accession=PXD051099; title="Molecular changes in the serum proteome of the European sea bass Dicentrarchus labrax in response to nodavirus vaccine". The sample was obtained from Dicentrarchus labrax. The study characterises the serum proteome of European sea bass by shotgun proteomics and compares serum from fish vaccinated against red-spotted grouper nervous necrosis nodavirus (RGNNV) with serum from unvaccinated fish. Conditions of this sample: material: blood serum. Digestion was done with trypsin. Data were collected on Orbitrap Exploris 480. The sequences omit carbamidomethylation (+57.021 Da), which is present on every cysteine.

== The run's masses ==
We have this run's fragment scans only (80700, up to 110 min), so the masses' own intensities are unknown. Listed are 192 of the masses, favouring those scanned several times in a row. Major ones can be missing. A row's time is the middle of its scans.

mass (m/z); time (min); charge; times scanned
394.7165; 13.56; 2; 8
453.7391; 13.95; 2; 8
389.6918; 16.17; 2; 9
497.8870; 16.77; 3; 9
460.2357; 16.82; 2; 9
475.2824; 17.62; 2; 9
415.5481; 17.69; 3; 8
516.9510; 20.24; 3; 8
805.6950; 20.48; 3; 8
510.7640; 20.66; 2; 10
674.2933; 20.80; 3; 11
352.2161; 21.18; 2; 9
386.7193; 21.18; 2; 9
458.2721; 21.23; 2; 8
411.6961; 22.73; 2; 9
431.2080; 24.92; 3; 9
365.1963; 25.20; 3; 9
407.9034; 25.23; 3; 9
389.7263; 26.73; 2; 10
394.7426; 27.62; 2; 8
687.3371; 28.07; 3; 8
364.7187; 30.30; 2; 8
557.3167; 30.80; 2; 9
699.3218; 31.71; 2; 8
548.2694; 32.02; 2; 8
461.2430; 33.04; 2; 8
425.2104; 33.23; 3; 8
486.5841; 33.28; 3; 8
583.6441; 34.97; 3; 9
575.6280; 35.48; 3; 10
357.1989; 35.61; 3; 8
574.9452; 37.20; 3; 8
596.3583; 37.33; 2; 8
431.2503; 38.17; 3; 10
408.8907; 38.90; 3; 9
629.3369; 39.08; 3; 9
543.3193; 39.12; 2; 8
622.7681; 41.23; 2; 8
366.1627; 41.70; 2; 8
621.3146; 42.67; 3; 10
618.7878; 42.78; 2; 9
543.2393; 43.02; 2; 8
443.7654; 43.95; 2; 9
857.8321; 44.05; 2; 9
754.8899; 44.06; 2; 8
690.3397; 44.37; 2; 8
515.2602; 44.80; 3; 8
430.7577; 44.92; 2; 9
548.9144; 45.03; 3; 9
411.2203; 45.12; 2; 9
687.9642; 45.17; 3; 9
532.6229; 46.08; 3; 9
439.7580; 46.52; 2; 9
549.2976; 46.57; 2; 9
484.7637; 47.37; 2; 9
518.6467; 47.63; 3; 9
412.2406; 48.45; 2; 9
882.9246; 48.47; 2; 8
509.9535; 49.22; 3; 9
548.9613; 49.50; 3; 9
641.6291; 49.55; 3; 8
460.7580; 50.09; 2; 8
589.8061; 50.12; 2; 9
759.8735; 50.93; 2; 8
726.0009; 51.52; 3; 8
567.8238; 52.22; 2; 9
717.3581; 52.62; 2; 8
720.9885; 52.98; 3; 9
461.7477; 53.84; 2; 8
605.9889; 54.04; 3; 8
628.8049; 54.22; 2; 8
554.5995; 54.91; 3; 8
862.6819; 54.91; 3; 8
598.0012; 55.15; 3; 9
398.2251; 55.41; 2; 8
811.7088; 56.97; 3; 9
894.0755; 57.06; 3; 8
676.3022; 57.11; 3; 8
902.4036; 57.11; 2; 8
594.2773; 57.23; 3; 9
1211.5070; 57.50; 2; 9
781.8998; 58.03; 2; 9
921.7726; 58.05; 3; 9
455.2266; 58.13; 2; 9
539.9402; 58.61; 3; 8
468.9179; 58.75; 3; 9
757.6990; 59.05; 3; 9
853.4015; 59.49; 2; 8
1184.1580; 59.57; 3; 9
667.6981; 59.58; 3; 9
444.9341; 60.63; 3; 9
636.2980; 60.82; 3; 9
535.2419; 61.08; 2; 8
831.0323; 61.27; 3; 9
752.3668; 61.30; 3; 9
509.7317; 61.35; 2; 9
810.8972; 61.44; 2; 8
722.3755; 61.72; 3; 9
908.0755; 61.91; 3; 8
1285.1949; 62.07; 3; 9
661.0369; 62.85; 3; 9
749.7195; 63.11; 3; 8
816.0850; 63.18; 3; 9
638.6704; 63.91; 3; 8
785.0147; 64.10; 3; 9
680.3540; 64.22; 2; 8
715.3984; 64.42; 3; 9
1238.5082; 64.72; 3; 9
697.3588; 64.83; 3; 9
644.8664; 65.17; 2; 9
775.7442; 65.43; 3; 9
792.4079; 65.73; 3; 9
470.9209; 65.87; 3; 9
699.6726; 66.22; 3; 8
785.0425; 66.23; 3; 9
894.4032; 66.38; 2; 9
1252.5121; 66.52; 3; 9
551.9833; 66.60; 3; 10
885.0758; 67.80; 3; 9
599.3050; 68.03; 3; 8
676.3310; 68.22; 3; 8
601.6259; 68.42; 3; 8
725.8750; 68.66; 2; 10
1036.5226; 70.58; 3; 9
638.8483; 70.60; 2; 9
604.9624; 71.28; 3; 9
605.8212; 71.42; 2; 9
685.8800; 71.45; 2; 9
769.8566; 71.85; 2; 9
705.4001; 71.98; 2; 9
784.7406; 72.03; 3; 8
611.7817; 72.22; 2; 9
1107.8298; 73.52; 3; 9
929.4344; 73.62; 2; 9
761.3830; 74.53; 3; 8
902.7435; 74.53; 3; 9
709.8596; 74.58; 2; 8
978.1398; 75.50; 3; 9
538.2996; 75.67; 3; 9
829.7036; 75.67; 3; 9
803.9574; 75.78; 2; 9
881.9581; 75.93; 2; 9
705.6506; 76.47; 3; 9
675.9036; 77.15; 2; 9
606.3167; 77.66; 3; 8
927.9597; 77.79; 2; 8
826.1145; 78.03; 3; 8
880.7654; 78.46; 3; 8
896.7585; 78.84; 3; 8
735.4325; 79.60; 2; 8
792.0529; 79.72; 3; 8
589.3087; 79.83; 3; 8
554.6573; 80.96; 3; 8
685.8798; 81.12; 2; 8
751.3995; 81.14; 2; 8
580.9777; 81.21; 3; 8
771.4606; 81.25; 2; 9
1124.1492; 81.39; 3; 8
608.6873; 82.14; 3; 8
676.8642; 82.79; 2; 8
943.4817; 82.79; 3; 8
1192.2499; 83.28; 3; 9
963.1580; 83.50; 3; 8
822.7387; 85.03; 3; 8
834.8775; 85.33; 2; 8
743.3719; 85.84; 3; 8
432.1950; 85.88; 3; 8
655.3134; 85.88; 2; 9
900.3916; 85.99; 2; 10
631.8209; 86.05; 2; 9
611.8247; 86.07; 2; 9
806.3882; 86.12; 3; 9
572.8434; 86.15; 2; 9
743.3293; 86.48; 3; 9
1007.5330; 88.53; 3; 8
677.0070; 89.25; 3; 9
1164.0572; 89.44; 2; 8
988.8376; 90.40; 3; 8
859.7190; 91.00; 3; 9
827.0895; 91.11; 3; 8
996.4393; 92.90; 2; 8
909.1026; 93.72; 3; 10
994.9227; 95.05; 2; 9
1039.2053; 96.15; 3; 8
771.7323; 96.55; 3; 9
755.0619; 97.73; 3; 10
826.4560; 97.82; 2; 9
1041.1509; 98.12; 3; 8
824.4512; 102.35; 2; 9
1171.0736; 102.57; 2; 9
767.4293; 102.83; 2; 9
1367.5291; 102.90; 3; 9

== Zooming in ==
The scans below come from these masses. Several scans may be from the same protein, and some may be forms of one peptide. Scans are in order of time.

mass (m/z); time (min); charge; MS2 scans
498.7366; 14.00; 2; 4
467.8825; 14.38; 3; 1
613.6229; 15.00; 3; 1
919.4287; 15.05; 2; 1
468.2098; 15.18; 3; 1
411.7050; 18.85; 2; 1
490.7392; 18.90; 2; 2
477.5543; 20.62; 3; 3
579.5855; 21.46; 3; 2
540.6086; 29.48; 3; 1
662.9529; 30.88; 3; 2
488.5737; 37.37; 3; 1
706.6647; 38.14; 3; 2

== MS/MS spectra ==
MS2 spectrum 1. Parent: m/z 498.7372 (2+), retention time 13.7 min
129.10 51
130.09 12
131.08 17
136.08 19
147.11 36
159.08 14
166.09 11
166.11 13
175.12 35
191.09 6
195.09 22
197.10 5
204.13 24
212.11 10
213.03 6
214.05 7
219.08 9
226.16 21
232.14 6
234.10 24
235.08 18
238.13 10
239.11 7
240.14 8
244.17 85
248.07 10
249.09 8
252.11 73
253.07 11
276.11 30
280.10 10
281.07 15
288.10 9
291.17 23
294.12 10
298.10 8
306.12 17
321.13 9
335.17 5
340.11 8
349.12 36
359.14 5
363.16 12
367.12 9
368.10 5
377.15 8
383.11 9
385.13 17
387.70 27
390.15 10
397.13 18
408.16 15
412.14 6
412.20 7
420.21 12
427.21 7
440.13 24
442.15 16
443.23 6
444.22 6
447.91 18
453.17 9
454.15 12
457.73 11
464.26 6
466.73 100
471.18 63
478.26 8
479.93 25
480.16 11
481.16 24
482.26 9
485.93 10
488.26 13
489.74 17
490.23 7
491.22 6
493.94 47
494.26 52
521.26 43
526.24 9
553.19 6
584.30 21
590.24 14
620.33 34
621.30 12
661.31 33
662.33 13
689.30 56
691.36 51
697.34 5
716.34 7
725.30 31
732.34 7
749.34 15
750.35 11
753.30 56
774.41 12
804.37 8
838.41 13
Annotated peaks:
y1	147.11
y2	204.13
y3	291.17
y4	420.21
y5	521.26
y6	620.33
y7	691.36
y8	838.41
b2	159.08
b4	377.15
y1-H2O	129.10
y1-NH3	130.09
b3-H2O	288.10
b4-H2O	359.14
a2	131.08
p-H2O(2+)	489.74
p-NH3(2+)	490.23
Candidate: GTM[Oxidation]AVTESGK [99%]
From: Plasminogen (plg, A0A8C4EQB9)

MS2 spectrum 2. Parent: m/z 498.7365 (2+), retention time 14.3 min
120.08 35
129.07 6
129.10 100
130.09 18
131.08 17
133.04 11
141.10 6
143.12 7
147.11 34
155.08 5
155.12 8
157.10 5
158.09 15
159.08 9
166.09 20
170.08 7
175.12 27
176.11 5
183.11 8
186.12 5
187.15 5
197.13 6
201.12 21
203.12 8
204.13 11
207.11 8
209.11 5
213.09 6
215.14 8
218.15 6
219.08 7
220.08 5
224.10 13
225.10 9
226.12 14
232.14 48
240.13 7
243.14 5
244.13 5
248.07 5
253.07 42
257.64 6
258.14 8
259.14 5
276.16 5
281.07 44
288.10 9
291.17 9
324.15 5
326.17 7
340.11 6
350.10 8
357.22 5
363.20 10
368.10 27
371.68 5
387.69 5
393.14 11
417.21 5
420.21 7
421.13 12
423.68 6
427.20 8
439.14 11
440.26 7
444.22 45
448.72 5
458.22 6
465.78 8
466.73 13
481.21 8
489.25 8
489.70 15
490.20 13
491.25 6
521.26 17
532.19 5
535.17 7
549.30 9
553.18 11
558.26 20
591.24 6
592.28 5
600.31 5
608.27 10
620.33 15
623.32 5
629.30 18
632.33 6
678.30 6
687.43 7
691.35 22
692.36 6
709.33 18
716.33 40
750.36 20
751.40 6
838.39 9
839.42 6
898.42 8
Same precursor as scan 1. Recurring here: scan 1's y1, y2, y3, y4, y5, y6, y7 and y8.
Annotated peaks:
y1	147.11
y2	204.13
y3	291.17
y4	420.21
y5	521.26
y6	620.33
y7	691.35
y8	838.39
b2	159.08
y1-H2O	129.10
y1-NH3	130.09
y2-H2O	186.12
b3-H2O	288.10
a2	131.08
Candidate: GTM[Oxidation]AVTESGK [90%]
From: Plasminogen (plg, A0A8C4EQB9)

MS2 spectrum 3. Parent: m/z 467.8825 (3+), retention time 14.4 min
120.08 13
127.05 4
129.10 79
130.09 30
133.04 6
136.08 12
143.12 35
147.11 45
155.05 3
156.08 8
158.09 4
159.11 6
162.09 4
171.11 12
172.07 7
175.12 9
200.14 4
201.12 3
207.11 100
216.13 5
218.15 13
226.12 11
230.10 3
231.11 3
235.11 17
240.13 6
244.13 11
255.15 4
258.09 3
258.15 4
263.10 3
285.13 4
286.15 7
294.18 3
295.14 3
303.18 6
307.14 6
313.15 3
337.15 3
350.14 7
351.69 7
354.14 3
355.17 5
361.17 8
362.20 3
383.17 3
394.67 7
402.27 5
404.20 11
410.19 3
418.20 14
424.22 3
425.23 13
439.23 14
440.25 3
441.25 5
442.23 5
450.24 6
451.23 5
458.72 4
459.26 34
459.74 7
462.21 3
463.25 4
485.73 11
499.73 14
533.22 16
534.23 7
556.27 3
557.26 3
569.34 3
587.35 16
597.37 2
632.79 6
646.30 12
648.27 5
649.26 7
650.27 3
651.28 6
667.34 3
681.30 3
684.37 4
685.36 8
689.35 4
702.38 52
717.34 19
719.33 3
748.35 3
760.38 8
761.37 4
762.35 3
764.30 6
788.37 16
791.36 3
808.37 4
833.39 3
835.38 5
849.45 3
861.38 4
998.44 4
Annotated peaks:
y1	147.11
y2	307.14
y3	404.20
y5	681.30
y10(2+)	632.79
b6(2+)	361.17
b7	835.38
b7(2+)	418.20
b8	998.44
b8(2+)	499.73
y1-H2O	129.10
y1-NH3	130.09
p-NH3(3+)	462.21
C(cam) immonium	133.04
Y immonium	136.08
Candidate: HNRTPDNYPCK [99%]
From: Plasminogen (plg, A0A8C4EQB9)

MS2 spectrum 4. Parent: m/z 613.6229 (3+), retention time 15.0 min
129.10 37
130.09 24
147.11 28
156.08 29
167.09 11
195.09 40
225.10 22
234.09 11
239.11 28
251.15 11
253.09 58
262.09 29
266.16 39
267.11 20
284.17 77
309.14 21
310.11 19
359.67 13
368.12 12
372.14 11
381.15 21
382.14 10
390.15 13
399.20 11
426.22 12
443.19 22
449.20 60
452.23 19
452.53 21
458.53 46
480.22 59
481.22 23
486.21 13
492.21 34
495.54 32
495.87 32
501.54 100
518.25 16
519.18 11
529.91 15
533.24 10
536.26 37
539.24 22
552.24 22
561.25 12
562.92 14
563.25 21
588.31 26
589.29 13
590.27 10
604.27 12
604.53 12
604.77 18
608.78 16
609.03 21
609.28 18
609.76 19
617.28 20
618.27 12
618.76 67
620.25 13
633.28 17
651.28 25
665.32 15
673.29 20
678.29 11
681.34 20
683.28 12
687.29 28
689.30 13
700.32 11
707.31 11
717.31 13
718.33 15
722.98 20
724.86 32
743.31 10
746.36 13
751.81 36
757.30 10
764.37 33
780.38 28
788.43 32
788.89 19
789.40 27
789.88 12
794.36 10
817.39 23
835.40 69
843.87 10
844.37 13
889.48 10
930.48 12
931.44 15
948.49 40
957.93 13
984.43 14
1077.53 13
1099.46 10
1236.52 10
Annotated peaks:
y3	426.22
y6	788.43
y7	889.48
y10(2+)	588.31
y11(2+)	681.34
y12(2+)	724.86
y13(2+)	788.89
b2	262.09
b3	390.15
y13-NH3(2+)	780.38
a2	234.09
Candidate: TCQSWSAQTPHKHNR with an M+1 precursor [80%]
From: Plasminogen (plg, A0A8C4EQB9), if the peptide is right

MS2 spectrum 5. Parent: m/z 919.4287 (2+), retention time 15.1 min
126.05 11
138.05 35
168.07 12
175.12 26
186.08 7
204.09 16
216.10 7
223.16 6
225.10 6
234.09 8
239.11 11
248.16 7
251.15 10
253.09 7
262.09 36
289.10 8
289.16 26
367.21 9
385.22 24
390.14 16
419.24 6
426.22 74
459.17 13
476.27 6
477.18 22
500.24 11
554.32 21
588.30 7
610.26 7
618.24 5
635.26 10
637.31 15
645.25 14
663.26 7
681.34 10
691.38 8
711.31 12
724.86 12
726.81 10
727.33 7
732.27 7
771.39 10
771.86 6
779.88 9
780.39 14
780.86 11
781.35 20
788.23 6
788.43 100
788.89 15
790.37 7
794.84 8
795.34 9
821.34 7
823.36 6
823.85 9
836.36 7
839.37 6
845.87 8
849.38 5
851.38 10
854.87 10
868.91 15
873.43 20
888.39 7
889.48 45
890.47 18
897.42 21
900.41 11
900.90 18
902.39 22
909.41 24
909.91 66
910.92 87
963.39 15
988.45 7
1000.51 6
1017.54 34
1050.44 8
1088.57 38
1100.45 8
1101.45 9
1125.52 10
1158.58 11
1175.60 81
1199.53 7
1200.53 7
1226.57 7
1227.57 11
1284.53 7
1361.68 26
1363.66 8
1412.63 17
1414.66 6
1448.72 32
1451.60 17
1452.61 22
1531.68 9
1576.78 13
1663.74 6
Annotated peaks:
y1	175.12
y2	289.16
y3	426.22
y4	554.32
y5	691.38
y6	788.43
y7	889.48
y8	1017.54
y9	1088.57
y10	1175.60
y10(2+)	588.30
y11	1361.68
y11(2+)	681.34
y12	1448.72
y12(2+)	724.86
y13	1576.78
y13(2+)	788.89
y14(2+)	868.91
b2	262.09
b3	390.14
b4	477.18
b5	663.26
b11	1284.53
b12	1412.63
b14	1663.74
y6-NH3	771.39
y8-NH3	1000.51
y10-NH3	1158.58
y13-H2O(2+)	779.88
y13-NH3(2+)	780.39
b4-H2O	459.17
b5-H2O	645.25
b6-H2O	732.27
b13-H2O	1531.68
b14-NH3(2+)	823.85
a2	234.09
a5	635.26
p-NH3(2+)	910.92
internal QS	216.10
internal CQ	289.10
Candidate: TCQSWSAQTPHKHNR [99%]
From: Plasminogen (plg, A0A8C4EQB9)

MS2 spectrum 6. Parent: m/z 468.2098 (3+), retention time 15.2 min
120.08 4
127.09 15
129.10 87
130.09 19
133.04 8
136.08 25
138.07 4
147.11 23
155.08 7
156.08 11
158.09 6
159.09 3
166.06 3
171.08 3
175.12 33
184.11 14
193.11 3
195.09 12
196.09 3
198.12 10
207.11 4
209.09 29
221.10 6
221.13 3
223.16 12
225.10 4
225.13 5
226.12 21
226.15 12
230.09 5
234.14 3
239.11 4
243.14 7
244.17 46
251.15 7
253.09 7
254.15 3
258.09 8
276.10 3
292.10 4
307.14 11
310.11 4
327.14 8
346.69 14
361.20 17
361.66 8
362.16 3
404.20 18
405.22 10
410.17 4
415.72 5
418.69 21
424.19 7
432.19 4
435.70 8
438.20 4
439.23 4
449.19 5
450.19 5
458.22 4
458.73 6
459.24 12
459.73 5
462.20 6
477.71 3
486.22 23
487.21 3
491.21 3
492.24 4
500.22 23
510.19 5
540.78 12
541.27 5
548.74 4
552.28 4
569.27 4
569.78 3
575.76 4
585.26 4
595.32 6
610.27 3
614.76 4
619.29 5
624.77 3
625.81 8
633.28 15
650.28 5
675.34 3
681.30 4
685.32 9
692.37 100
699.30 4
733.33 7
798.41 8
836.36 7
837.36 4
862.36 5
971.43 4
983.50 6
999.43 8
Compared with scan 3, this peptide measures about 0.98 Da heavier. Recurring here: that scan's y1, y2, y3 and y5. Moved by the same mass, divided by the ion's charge: that scan's b6(2+) to 361.66, b7 to 836.36, b7(2+) to 418.69, b8 to 999.43, b8(2+) to 500.22.
Annotated peaks:
y1	147.11
y2	307.14
y3	404.20
y5	681.30
y10(2+)	633.28
b2	253.09
b6(2+)	361.66
b7	836.36
b7(2+)	418.69
b8	999.43
b8(2+)	500.22
b9(2+)	548.74
y1-H2O	129.10
y1-NH3	130.09
y10-NH3(2+)	624.77
b7-NH3(2+)	410.17
b8-H2O(2+)	491.21
a2	225.10
a8	971.43
C(cam) immonium	133.04
Y immonium	136.08
Candidate: HN[Deamidated]RTPDNYPCK [99%]
From: Plasminogen (plg, A0A8C4EQB9)

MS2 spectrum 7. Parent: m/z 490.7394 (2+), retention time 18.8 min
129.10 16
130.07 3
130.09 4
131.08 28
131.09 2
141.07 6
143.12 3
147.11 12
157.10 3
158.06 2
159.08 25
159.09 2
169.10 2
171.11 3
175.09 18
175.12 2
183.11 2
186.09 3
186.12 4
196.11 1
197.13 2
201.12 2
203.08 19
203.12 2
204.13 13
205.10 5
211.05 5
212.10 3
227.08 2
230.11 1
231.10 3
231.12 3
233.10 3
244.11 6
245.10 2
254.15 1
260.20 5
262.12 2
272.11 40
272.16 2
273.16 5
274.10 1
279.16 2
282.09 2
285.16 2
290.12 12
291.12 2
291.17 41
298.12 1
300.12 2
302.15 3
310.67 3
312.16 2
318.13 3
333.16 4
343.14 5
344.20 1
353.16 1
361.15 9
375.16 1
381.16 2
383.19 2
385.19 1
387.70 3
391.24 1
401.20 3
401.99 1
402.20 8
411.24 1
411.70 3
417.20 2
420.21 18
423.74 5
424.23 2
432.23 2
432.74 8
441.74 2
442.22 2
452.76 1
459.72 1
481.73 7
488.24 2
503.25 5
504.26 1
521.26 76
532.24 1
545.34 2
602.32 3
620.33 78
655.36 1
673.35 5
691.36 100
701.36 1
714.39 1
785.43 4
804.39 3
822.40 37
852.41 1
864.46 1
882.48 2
Compared with scan 2, the neutral mass is about 15.99 Da lighter. The peaks in common include that scan's b2, y1, y2, y3, y4, y5, y6 and y7. Moved by the same mass: that scan's y8 to 822.40.
Annotated peaks:
y1	147.11
y2	204.13
y3	291.17
y4	420.21
y5	521.26
y6	620.33
y6(2+)	310.67
y7	691.36
y8	822.40
y8(2+)	411.70
b2	159.08
b3	290.12
b4	361.15
y1-H2O	129.10
y1-NH3	130.09
y2-H2O	186.12
y3-H2O	273.16
y4-H2O	402.20
y5-H2O	503.25
y6-H2O	602.32
y6-NH3(2+)	302.15
y7-H2O	673.35
y8-H2O	804.39
b2-H2O	141.07
b3-H2O	272.11
b4-H2O	343.14
b5-H2O	442.22
a2	131.08
a3	262.12
a4	333.16
p-H2O(2+)	481.73
internal AV-CO	143.12
internal AV	171.11
internal MA-CO	175.09
internal VT-H2O	183.11
internal VT	201.12
internal MA	203.08
internal TM-CO	205.10
internal TE	231.10
internal TM	233.10
internal AVT-H2O	254.15
internal AVT	272.16
internal ESG	274.10
internal TES	318.13
internal AVTE	401.20
internal VTES	417.20
Candidate: GTMAVTESGK [99%]
From: Plasminogen (plg, A0A8C4EQB9)

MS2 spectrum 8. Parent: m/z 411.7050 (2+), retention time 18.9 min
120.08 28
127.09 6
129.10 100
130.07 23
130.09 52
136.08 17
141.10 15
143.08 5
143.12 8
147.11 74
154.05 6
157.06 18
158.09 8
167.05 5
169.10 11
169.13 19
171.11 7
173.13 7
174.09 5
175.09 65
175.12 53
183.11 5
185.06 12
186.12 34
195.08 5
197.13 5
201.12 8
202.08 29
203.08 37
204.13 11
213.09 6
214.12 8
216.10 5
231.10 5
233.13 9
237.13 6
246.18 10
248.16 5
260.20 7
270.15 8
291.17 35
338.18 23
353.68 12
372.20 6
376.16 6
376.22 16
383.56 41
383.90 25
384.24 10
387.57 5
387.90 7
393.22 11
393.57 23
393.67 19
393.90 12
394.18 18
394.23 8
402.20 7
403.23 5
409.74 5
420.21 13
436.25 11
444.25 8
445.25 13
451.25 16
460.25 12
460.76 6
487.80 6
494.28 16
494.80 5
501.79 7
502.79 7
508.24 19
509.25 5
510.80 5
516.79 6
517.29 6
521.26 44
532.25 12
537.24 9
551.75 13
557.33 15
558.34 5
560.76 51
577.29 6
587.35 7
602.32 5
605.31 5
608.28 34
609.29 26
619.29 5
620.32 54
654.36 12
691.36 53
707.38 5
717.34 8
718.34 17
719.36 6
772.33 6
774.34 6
Relative to scan 7, the neutral mass is about 158.07 Da lighter. Recurring here: scan 7's y1, y2, y3, y4, y5, y6 and y7. Moved by the same mass: scan 7's b4 to 203.08 (b2 here).
Annotated peaks:
y1	147.11
y2	204.13
y3	291.17
y4	420.21
y5	521.26
y6	620.32
y7	691.36
b2	203.08
y1-H2O	129.10
y1-NH3	130.09
y2-H2O	186.12
y4-H2O	402.20
a2	175.09
Candidate: MAVTESGK [99%]
From: Plasminogen (plg, A0A8C4EQB9)

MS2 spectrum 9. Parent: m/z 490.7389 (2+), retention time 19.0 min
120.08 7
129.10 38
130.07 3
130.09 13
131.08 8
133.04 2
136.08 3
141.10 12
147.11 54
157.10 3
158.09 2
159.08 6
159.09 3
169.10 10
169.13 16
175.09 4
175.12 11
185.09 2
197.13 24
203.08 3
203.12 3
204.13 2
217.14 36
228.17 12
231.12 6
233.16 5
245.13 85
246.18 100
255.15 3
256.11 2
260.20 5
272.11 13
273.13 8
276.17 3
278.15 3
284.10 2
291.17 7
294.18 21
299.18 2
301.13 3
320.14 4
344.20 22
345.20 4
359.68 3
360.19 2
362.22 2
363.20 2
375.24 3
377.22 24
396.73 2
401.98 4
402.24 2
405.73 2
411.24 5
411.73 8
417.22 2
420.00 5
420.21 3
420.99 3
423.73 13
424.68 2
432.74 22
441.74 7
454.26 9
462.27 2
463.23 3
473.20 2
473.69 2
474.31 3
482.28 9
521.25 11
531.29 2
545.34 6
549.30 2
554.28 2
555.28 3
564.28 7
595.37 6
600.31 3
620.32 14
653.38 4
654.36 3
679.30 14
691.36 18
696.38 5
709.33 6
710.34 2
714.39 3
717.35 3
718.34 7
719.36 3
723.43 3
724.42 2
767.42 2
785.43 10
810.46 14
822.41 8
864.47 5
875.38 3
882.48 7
The same precursor as scan 7 and at about the same time. Shared peaks include that scan's y1, y2, y3, y4, y5, y6, y7 and y8.
Annotated peaks:
y1	147.11
y2	204.13
y3	291.17
y4	420.21
y5	521.25
y6	620.32
y7	691.36
y8	822.41
b2	159.08
y1-H2O	129.10
y1-NH3	130.09
b3-H2O	272.11
a2	131.08
Candidate: GTMAVTESGK [99%]
From: Plasminogen (plg, A0A8C4EQB9)

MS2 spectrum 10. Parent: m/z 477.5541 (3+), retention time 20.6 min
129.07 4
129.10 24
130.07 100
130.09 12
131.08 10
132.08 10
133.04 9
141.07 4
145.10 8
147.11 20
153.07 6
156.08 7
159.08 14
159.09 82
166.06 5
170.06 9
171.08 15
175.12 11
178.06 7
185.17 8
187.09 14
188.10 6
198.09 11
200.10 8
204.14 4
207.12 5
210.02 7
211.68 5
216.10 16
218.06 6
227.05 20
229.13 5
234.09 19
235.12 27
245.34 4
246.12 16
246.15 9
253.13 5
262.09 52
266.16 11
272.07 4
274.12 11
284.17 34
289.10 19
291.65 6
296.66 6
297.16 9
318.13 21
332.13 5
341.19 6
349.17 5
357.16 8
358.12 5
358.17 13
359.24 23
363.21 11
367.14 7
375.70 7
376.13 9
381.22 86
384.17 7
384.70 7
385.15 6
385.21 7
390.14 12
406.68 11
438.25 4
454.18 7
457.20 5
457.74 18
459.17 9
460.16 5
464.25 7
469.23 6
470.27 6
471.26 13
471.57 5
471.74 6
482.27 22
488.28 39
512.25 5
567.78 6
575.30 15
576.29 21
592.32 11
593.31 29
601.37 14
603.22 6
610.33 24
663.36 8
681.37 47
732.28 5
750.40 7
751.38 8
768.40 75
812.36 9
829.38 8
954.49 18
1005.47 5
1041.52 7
Against scan 5, the neutral mass is about 407.20 Da lighter. Shared peaks include that scan's b2 and b3. Shifted by that mass: scan 5's y4 to 147.11 (y1 here), y5 to 284.17 (y2 here), y6 to 381.22 (y3 here), y7 to 482.27 (y4 here), y8 to 610.33 (y5 here).
Annotated peaks:
y1	147.11
y2	284.17
y3	381.22
y4	482.27
y5	610.33
y6	681.37
y6(2+)	341.19
y7	768.40
y7(2+)	384.70
y8	954.49
y9	1041.52
b2	262.09
b3	390.14
y1-H2O	129.10
y1-NH3	130.09
y2-H2O	266.16
y3-H2O	363.21
y5-H2O	592.32
y5-NH3	593.31
y5-H2O(2+)	296.66
y5-NH3(2+)	297.16
y6-H2O	663.36
y7-NH3	751.38
y7-H2O(2+)	375.70
y8-NH3(2+)	469.23
y9-H2O(2+)	512.25
y10-H2O(2+)	576.29
b4-H2O	459.17
b6-H2O	732.28
a2	234.09
internal SA-CO	131.08
internal SA-H2O	141.07
internal SA	159.08
internal QS-CO	188.10
internal QS-H2O	198.09
internal AQ	200.10
internal PH-CO	207.12
internal QS	216.10
internal PH	235.12
internal SW-CO	246.12
internal SW	274.12
internal CQ	289.10
internal CQS-H2O	358.12
internal CQS	376.13
C(cam) immonium	133.04
W immonium	159.09
Candidate: TCQSWSAQTPHK [99%]
From: Plasminogen (plg, A0A8C4EQB9)

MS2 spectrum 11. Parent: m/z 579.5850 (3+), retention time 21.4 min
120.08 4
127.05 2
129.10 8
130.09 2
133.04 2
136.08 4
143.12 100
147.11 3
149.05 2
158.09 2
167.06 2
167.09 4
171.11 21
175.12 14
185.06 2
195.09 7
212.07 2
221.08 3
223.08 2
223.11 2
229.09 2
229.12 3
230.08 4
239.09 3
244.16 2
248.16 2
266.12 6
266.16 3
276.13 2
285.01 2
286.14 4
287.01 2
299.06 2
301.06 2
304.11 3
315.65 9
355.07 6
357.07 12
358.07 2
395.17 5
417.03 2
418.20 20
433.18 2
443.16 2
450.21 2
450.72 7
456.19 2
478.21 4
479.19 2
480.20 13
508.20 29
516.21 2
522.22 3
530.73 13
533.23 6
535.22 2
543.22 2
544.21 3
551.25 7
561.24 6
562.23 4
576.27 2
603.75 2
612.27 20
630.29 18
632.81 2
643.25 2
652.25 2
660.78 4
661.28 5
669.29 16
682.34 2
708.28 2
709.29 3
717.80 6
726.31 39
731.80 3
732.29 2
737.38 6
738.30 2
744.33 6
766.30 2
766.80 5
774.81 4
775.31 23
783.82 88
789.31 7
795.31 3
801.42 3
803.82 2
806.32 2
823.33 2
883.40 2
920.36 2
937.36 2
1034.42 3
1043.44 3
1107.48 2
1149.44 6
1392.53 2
Annotated peaks:
y1	175.12
y3	418.20
y4	533.23
y5	630.29
y5(2+)	315.65
y6	744.33
y7(2+)	450.72
y8(2+)	530.73
y9(2+)	612.27
y10(2+)	669.29
y11(2+)	726.31
y12(2+)	783.82
b2	171.11
b3	286.14
y1-NH3	158.09
y4-NH3	516.21
y7-NH3	883.40
y8-NH3	1043.44
y8-NH3(2+)	522.22
y9-NH3(2+)	603.75
y10-NH3(2+)	660.78
y11-NH3(2+)	717.80
y12-H2O(2+)	774.81
y12-NH3(2+)	775.31
a2	143.12
internal NN	229.09
internal LD	229.12
internal DN	230.08
internal YCR	480.20
C(cam) immonium	133.04
Y immonium	136.08
y10-NH3(2+) 13C	661.28
Candidate: GLDNNYCRNPDNER [99%]
From: Plasminogen (plg, A0A8C4EQB9)

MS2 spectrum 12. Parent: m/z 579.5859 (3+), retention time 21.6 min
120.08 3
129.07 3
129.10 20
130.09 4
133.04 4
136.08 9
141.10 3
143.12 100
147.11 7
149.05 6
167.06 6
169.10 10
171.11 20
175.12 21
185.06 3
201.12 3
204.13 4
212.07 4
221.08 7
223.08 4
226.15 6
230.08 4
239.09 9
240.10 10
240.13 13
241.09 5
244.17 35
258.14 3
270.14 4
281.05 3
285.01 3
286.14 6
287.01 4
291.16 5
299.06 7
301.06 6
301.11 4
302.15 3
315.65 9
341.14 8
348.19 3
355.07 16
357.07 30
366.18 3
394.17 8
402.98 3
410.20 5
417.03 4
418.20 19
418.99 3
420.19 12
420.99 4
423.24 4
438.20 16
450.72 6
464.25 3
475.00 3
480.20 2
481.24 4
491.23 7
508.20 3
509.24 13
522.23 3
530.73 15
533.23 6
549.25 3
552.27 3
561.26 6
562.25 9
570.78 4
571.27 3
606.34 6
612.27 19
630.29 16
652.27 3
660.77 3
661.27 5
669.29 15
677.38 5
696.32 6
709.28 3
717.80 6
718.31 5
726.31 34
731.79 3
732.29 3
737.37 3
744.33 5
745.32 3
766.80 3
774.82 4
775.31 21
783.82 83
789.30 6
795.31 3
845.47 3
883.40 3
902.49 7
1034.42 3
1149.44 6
The same precursor as scan 11 and at about the same time. The peaks in common include scan 11's y5(2+), y6, y7(2+), y8(2+), y9(2+), y10(2+), y11(2+) and y12(2+).
Annotated peaks:
y1	175.12
y3	418.20
y4	533.23
y5	630.29
y5(2+)	315.65
y6	744.33
y7(2+)	450.72
y8(2+)	530.73
y9(2+)	612.27
y10(2+)	669.29
y11(2+)	726.31
y12(2+)	783.82
b2	171.11
b3	286.14
y7-NH3	883.40
y10-NH3(2+)	660.77
y11-NH3(2+)	717.80
y12-H2O(2+)	774.82
y12-NH3(2+)	775.31
a2	143.12
a3	258.14
internal DN	230.08
internal YCR	480.20
C(cam) immonium	133.04
Y immonium	136.08
y10-NH3(2+) 13C	661.27
Candidate: GLDNNYCRNPDNER [99%]
From: Plasminogen (plg, A0A8C4EQB9)

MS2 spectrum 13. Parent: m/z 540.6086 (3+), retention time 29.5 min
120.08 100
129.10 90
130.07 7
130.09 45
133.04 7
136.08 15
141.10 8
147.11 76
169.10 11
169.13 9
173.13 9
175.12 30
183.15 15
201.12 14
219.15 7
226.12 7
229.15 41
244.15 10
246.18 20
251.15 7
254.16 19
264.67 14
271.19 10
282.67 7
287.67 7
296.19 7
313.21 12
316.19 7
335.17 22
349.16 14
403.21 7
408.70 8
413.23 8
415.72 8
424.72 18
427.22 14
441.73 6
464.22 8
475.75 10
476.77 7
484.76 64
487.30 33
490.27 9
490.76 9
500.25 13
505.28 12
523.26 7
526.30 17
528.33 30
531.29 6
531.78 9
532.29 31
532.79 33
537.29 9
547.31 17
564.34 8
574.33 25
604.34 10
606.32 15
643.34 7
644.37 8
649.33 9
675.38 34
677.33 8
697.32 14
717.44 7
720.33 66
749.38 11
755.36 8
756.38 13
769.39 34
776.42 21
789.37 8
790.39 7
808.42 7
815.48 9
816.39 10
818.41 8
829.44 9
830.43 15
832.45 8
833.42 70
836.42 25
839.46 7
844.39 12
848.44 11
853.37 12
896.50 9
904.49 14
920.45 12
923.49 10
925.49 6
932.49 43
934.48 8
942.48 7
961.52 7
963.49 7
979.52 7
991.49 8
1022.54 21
Annotated peaks:
y1	175.12
y4	487.30
y4(2+)	244.15
y5	574.33
y5(2+)	287.67
y6	675.38
y7	776.42
y8	923.49
b2	254.16
b4	537.29
b5	697.32
b5(2+)	349.16
b6	844.39
b7-H2O(2+)	464.22
a6	816.39
F immonium	120.08
C(cam) immonium	133.04
Candidate: PRPWCFTTSPSKR [99%]
From: Plasminogen (plg, A0A8C4EQB9)

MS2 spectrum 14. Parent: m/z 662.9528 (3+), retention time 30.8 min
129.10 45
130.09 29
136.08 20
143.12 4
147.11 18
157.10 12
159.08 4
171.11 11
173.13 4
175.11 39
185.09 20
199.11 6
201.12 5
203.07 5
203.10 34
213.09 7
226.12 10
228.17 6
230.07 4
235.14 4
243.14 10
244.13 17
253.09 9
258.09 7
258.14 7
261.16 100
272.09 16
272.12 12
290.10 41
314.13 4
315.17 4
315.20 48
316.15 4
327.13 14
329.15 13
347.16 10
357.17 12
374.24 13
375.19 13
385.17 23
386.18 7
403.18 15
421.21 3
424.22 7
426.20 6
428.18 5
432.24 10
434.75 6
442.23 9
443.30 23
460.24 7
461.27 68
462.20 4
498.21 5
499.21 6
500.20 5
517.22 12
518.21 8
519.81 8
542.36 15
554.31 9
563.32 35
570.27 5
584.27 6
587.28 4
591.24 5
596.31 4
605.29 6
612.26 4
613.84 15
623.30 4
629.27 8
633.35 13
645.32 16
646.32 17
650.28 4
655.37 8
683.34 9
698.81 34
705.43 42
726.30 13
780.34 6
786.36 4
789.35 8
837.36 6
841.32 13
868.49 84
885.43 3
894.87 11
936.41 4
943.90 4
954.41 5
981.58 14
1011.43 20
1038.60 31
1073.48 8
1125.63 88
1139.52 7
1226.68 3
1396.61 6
Annotated peaks:
y3	498.21
y4	612.26
y5	726.30
y6	841.32
y7	954.41
y8	1011.43
y9	1139.52
y9(2+)	570.27
y10(2+)	650.28
y11	1396.61
y11(2+)	698.81
y12(2+)	780.34
y13(2+)	837.36
y14(2+)	894.87
y15(3+)	629.27
b2	199.11
b3	314.13
b4	428.18
b5	591.24
b9(2+)	517.22
a2	171.11
Y immonium	136.08
Candidate: TPDNYPCKGLDNNYCR [90%]
From: Plasminogen (plg, A0A8C4EQB9)

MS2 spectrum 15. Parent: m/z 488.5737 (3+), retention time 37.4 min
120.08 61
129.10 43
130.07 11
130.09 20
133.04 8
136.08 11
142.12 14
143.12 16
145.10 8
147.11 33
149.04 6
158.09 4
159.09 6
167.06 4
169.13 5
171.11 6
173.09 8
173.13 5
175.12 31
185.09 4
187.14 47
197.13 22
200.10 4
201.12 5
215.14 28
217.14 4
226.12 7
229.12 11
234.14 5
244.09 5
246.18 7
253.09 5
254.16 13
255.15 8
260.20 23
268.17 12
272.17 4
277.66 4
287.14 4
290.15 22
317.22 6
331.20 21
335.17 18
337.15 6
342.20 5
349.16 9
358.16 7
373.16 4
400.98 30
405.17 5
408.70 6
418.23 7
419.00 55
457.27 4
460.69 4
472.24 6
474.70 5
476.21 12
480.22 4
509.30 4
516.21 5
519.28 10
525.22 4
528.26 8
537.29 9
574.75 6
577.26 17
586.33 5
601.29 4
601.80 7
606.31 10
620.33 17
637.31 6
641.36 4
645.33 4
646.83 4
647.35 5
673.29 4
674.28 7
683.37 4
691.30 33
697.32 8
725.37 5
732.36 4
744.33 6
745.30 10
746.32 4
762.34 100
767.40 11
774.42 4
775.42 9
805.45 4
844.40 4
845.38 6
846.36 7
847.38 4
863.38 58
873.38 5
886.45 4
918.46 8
Against scan 13, the neutral mass is about 156.10 Da lighter. The peaks in common include scan 13's b2, b4, b5, b5(2+) and b6. Moved by the same mass: that scan's y4 to 331.20 (y3 here), y5 to 418.23 (y4 here), y6 to 519.28 (y5 here), y7 to 620.33 (y6 here), y8 to 767.40 (y7 here).
Annotated peaks:
y1	147.11
y2	234.14
y3	331.20
y4	418.23
y5	519.28
y6	620.33
y7	767.40
b2	254.16
b4	537.29
b5	697.32
b5(2+)	349.16
b6	844.40
y1-H2O	129.10
y1-NH3	130.09
a4	509.30
p(2+)	732.36
F immonium	120.08
C(cam) immonium	133.04
W immonium	159.09
Candidate: PRPWCFTTSPSK [99%]
From: Plasminogen (plg, A0A8C4EQB9)

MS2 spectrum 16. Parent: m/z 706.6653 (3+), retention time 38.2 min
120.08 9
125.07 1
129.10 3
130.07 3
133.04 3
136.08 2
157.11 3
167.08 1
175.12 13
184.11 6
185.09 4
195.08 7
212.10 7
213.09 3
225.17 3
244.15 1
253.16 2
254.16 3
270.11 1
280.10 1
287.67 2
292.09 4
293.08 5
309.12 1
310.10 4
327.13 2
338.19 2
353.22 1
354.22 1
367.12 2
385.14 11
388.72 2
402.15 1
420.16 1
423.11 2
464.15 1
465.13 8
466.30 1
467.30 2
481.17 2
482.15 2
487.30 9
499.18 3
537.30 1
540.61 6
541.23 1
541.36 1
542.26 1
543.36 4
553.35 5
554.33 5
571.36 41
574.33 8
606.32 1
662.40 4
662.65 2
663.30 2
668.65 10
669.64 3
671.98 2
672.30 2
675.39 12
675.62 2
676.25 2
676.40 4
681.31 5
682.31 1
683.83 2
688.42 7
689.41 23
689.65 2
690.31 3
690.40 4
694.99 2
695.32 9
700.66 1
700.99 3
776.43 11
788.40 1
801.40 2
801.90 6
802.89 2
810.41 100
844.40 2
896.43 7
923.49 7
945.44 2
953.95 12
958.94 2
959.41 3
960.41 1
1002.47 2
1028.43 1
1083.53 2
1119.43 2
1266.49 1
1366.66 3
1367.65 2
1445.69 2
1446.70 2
Against scan 13, this peptide measures about 498.17 Da heavier. Shared peaks include scan 13's y1, y4, y4(2+), y5, y5(2+), y7 and y8.
Annotated peaks:
y1	175.12
y4	487.30
y4(2+)	244.15
y5	574.33
y5(2+)	287.67
y6(2+)	338.19
y7	776.43
y7(2+)	388.72
y8	923.49
y9	1083.53
y9(2+)	542.26
y11	1366.66
y11(2+)	683.83
y13(2+)	810.41
y15(2+)	896.43
y16(2+)	953.95
y17(2+)	1002.47
y17(3+)	668.65
b2	212.10
b3	327.13
b5	499.18
y1-H2O	157.11
y13-H2O(2+)	801.40
y13-NH3(2+)	801.90
y16-NH3(2+)	945.44
b2-NH3	195.08
b3-H2O	309.12
b3-NH3	310.10
b4-NH3	367.12
b5-H2O	481.17
b5-NH3	482.15
a2	184.11
p-H2O(3+)	700.66
p-NH3(3+)	700.99
internal SP-H2O	167.08
internal SP	185.09
internal PD	213.09
internal PR	254.16
internal PDG	270.11
internal PDGD	385.14
internal PRPW	537.30
internal PRPWCF	844.40
F immonium	120.08
C(cam) immonium	133.04
Candidate: NPDGDPRPWCFTTSPSKR [99%]
From: Plasminogen (plg, A0A8C4EQB9)

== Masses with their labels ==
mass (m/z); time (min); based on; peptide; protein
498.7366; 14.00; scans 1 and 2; GTM[Oxidation]AVTESGK; plg
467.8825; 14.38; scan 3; HNRTPDNYPCK; plg
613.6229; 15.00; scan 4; TCQSWSAQTPHKHNR with an M+1 precursor (uncertain); plg, if the peptide is right
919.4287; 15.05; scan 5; TCQSWSAQTPHKHNR; plg
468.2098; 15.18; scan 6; HN[Deamidated]RTPDNYPCK; plg
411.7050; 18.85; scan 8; MAVTESGK; plg
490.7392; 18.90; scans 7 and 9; GTMAVTESGK; plg
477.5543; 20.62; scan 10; TCQSWSAQTPHK; plg
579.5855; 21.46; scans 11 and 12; GLDNNYCRNPDNER; plg
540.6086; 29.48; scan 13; PRPWCFTTSPSKR; plg
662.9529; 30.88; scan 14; TPDNYPCKGLDNNYCR; plg
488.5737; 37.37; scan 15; PRPWCFTTSPSK; plg
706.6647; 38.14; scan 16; NPDGDPRPWCFTTSPSKR; plg

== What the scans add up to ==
- Scans 1, 2, 3, 5, 6, 7, 8, 9, 10, 11, 12, 13, 14, 15 and 16: 10 peptides of Plasminogen (plg, A0A8C4EQB9). These scans cover residues 232-249 and 281-327 of its 805 residues. Scan 4 may belong here too.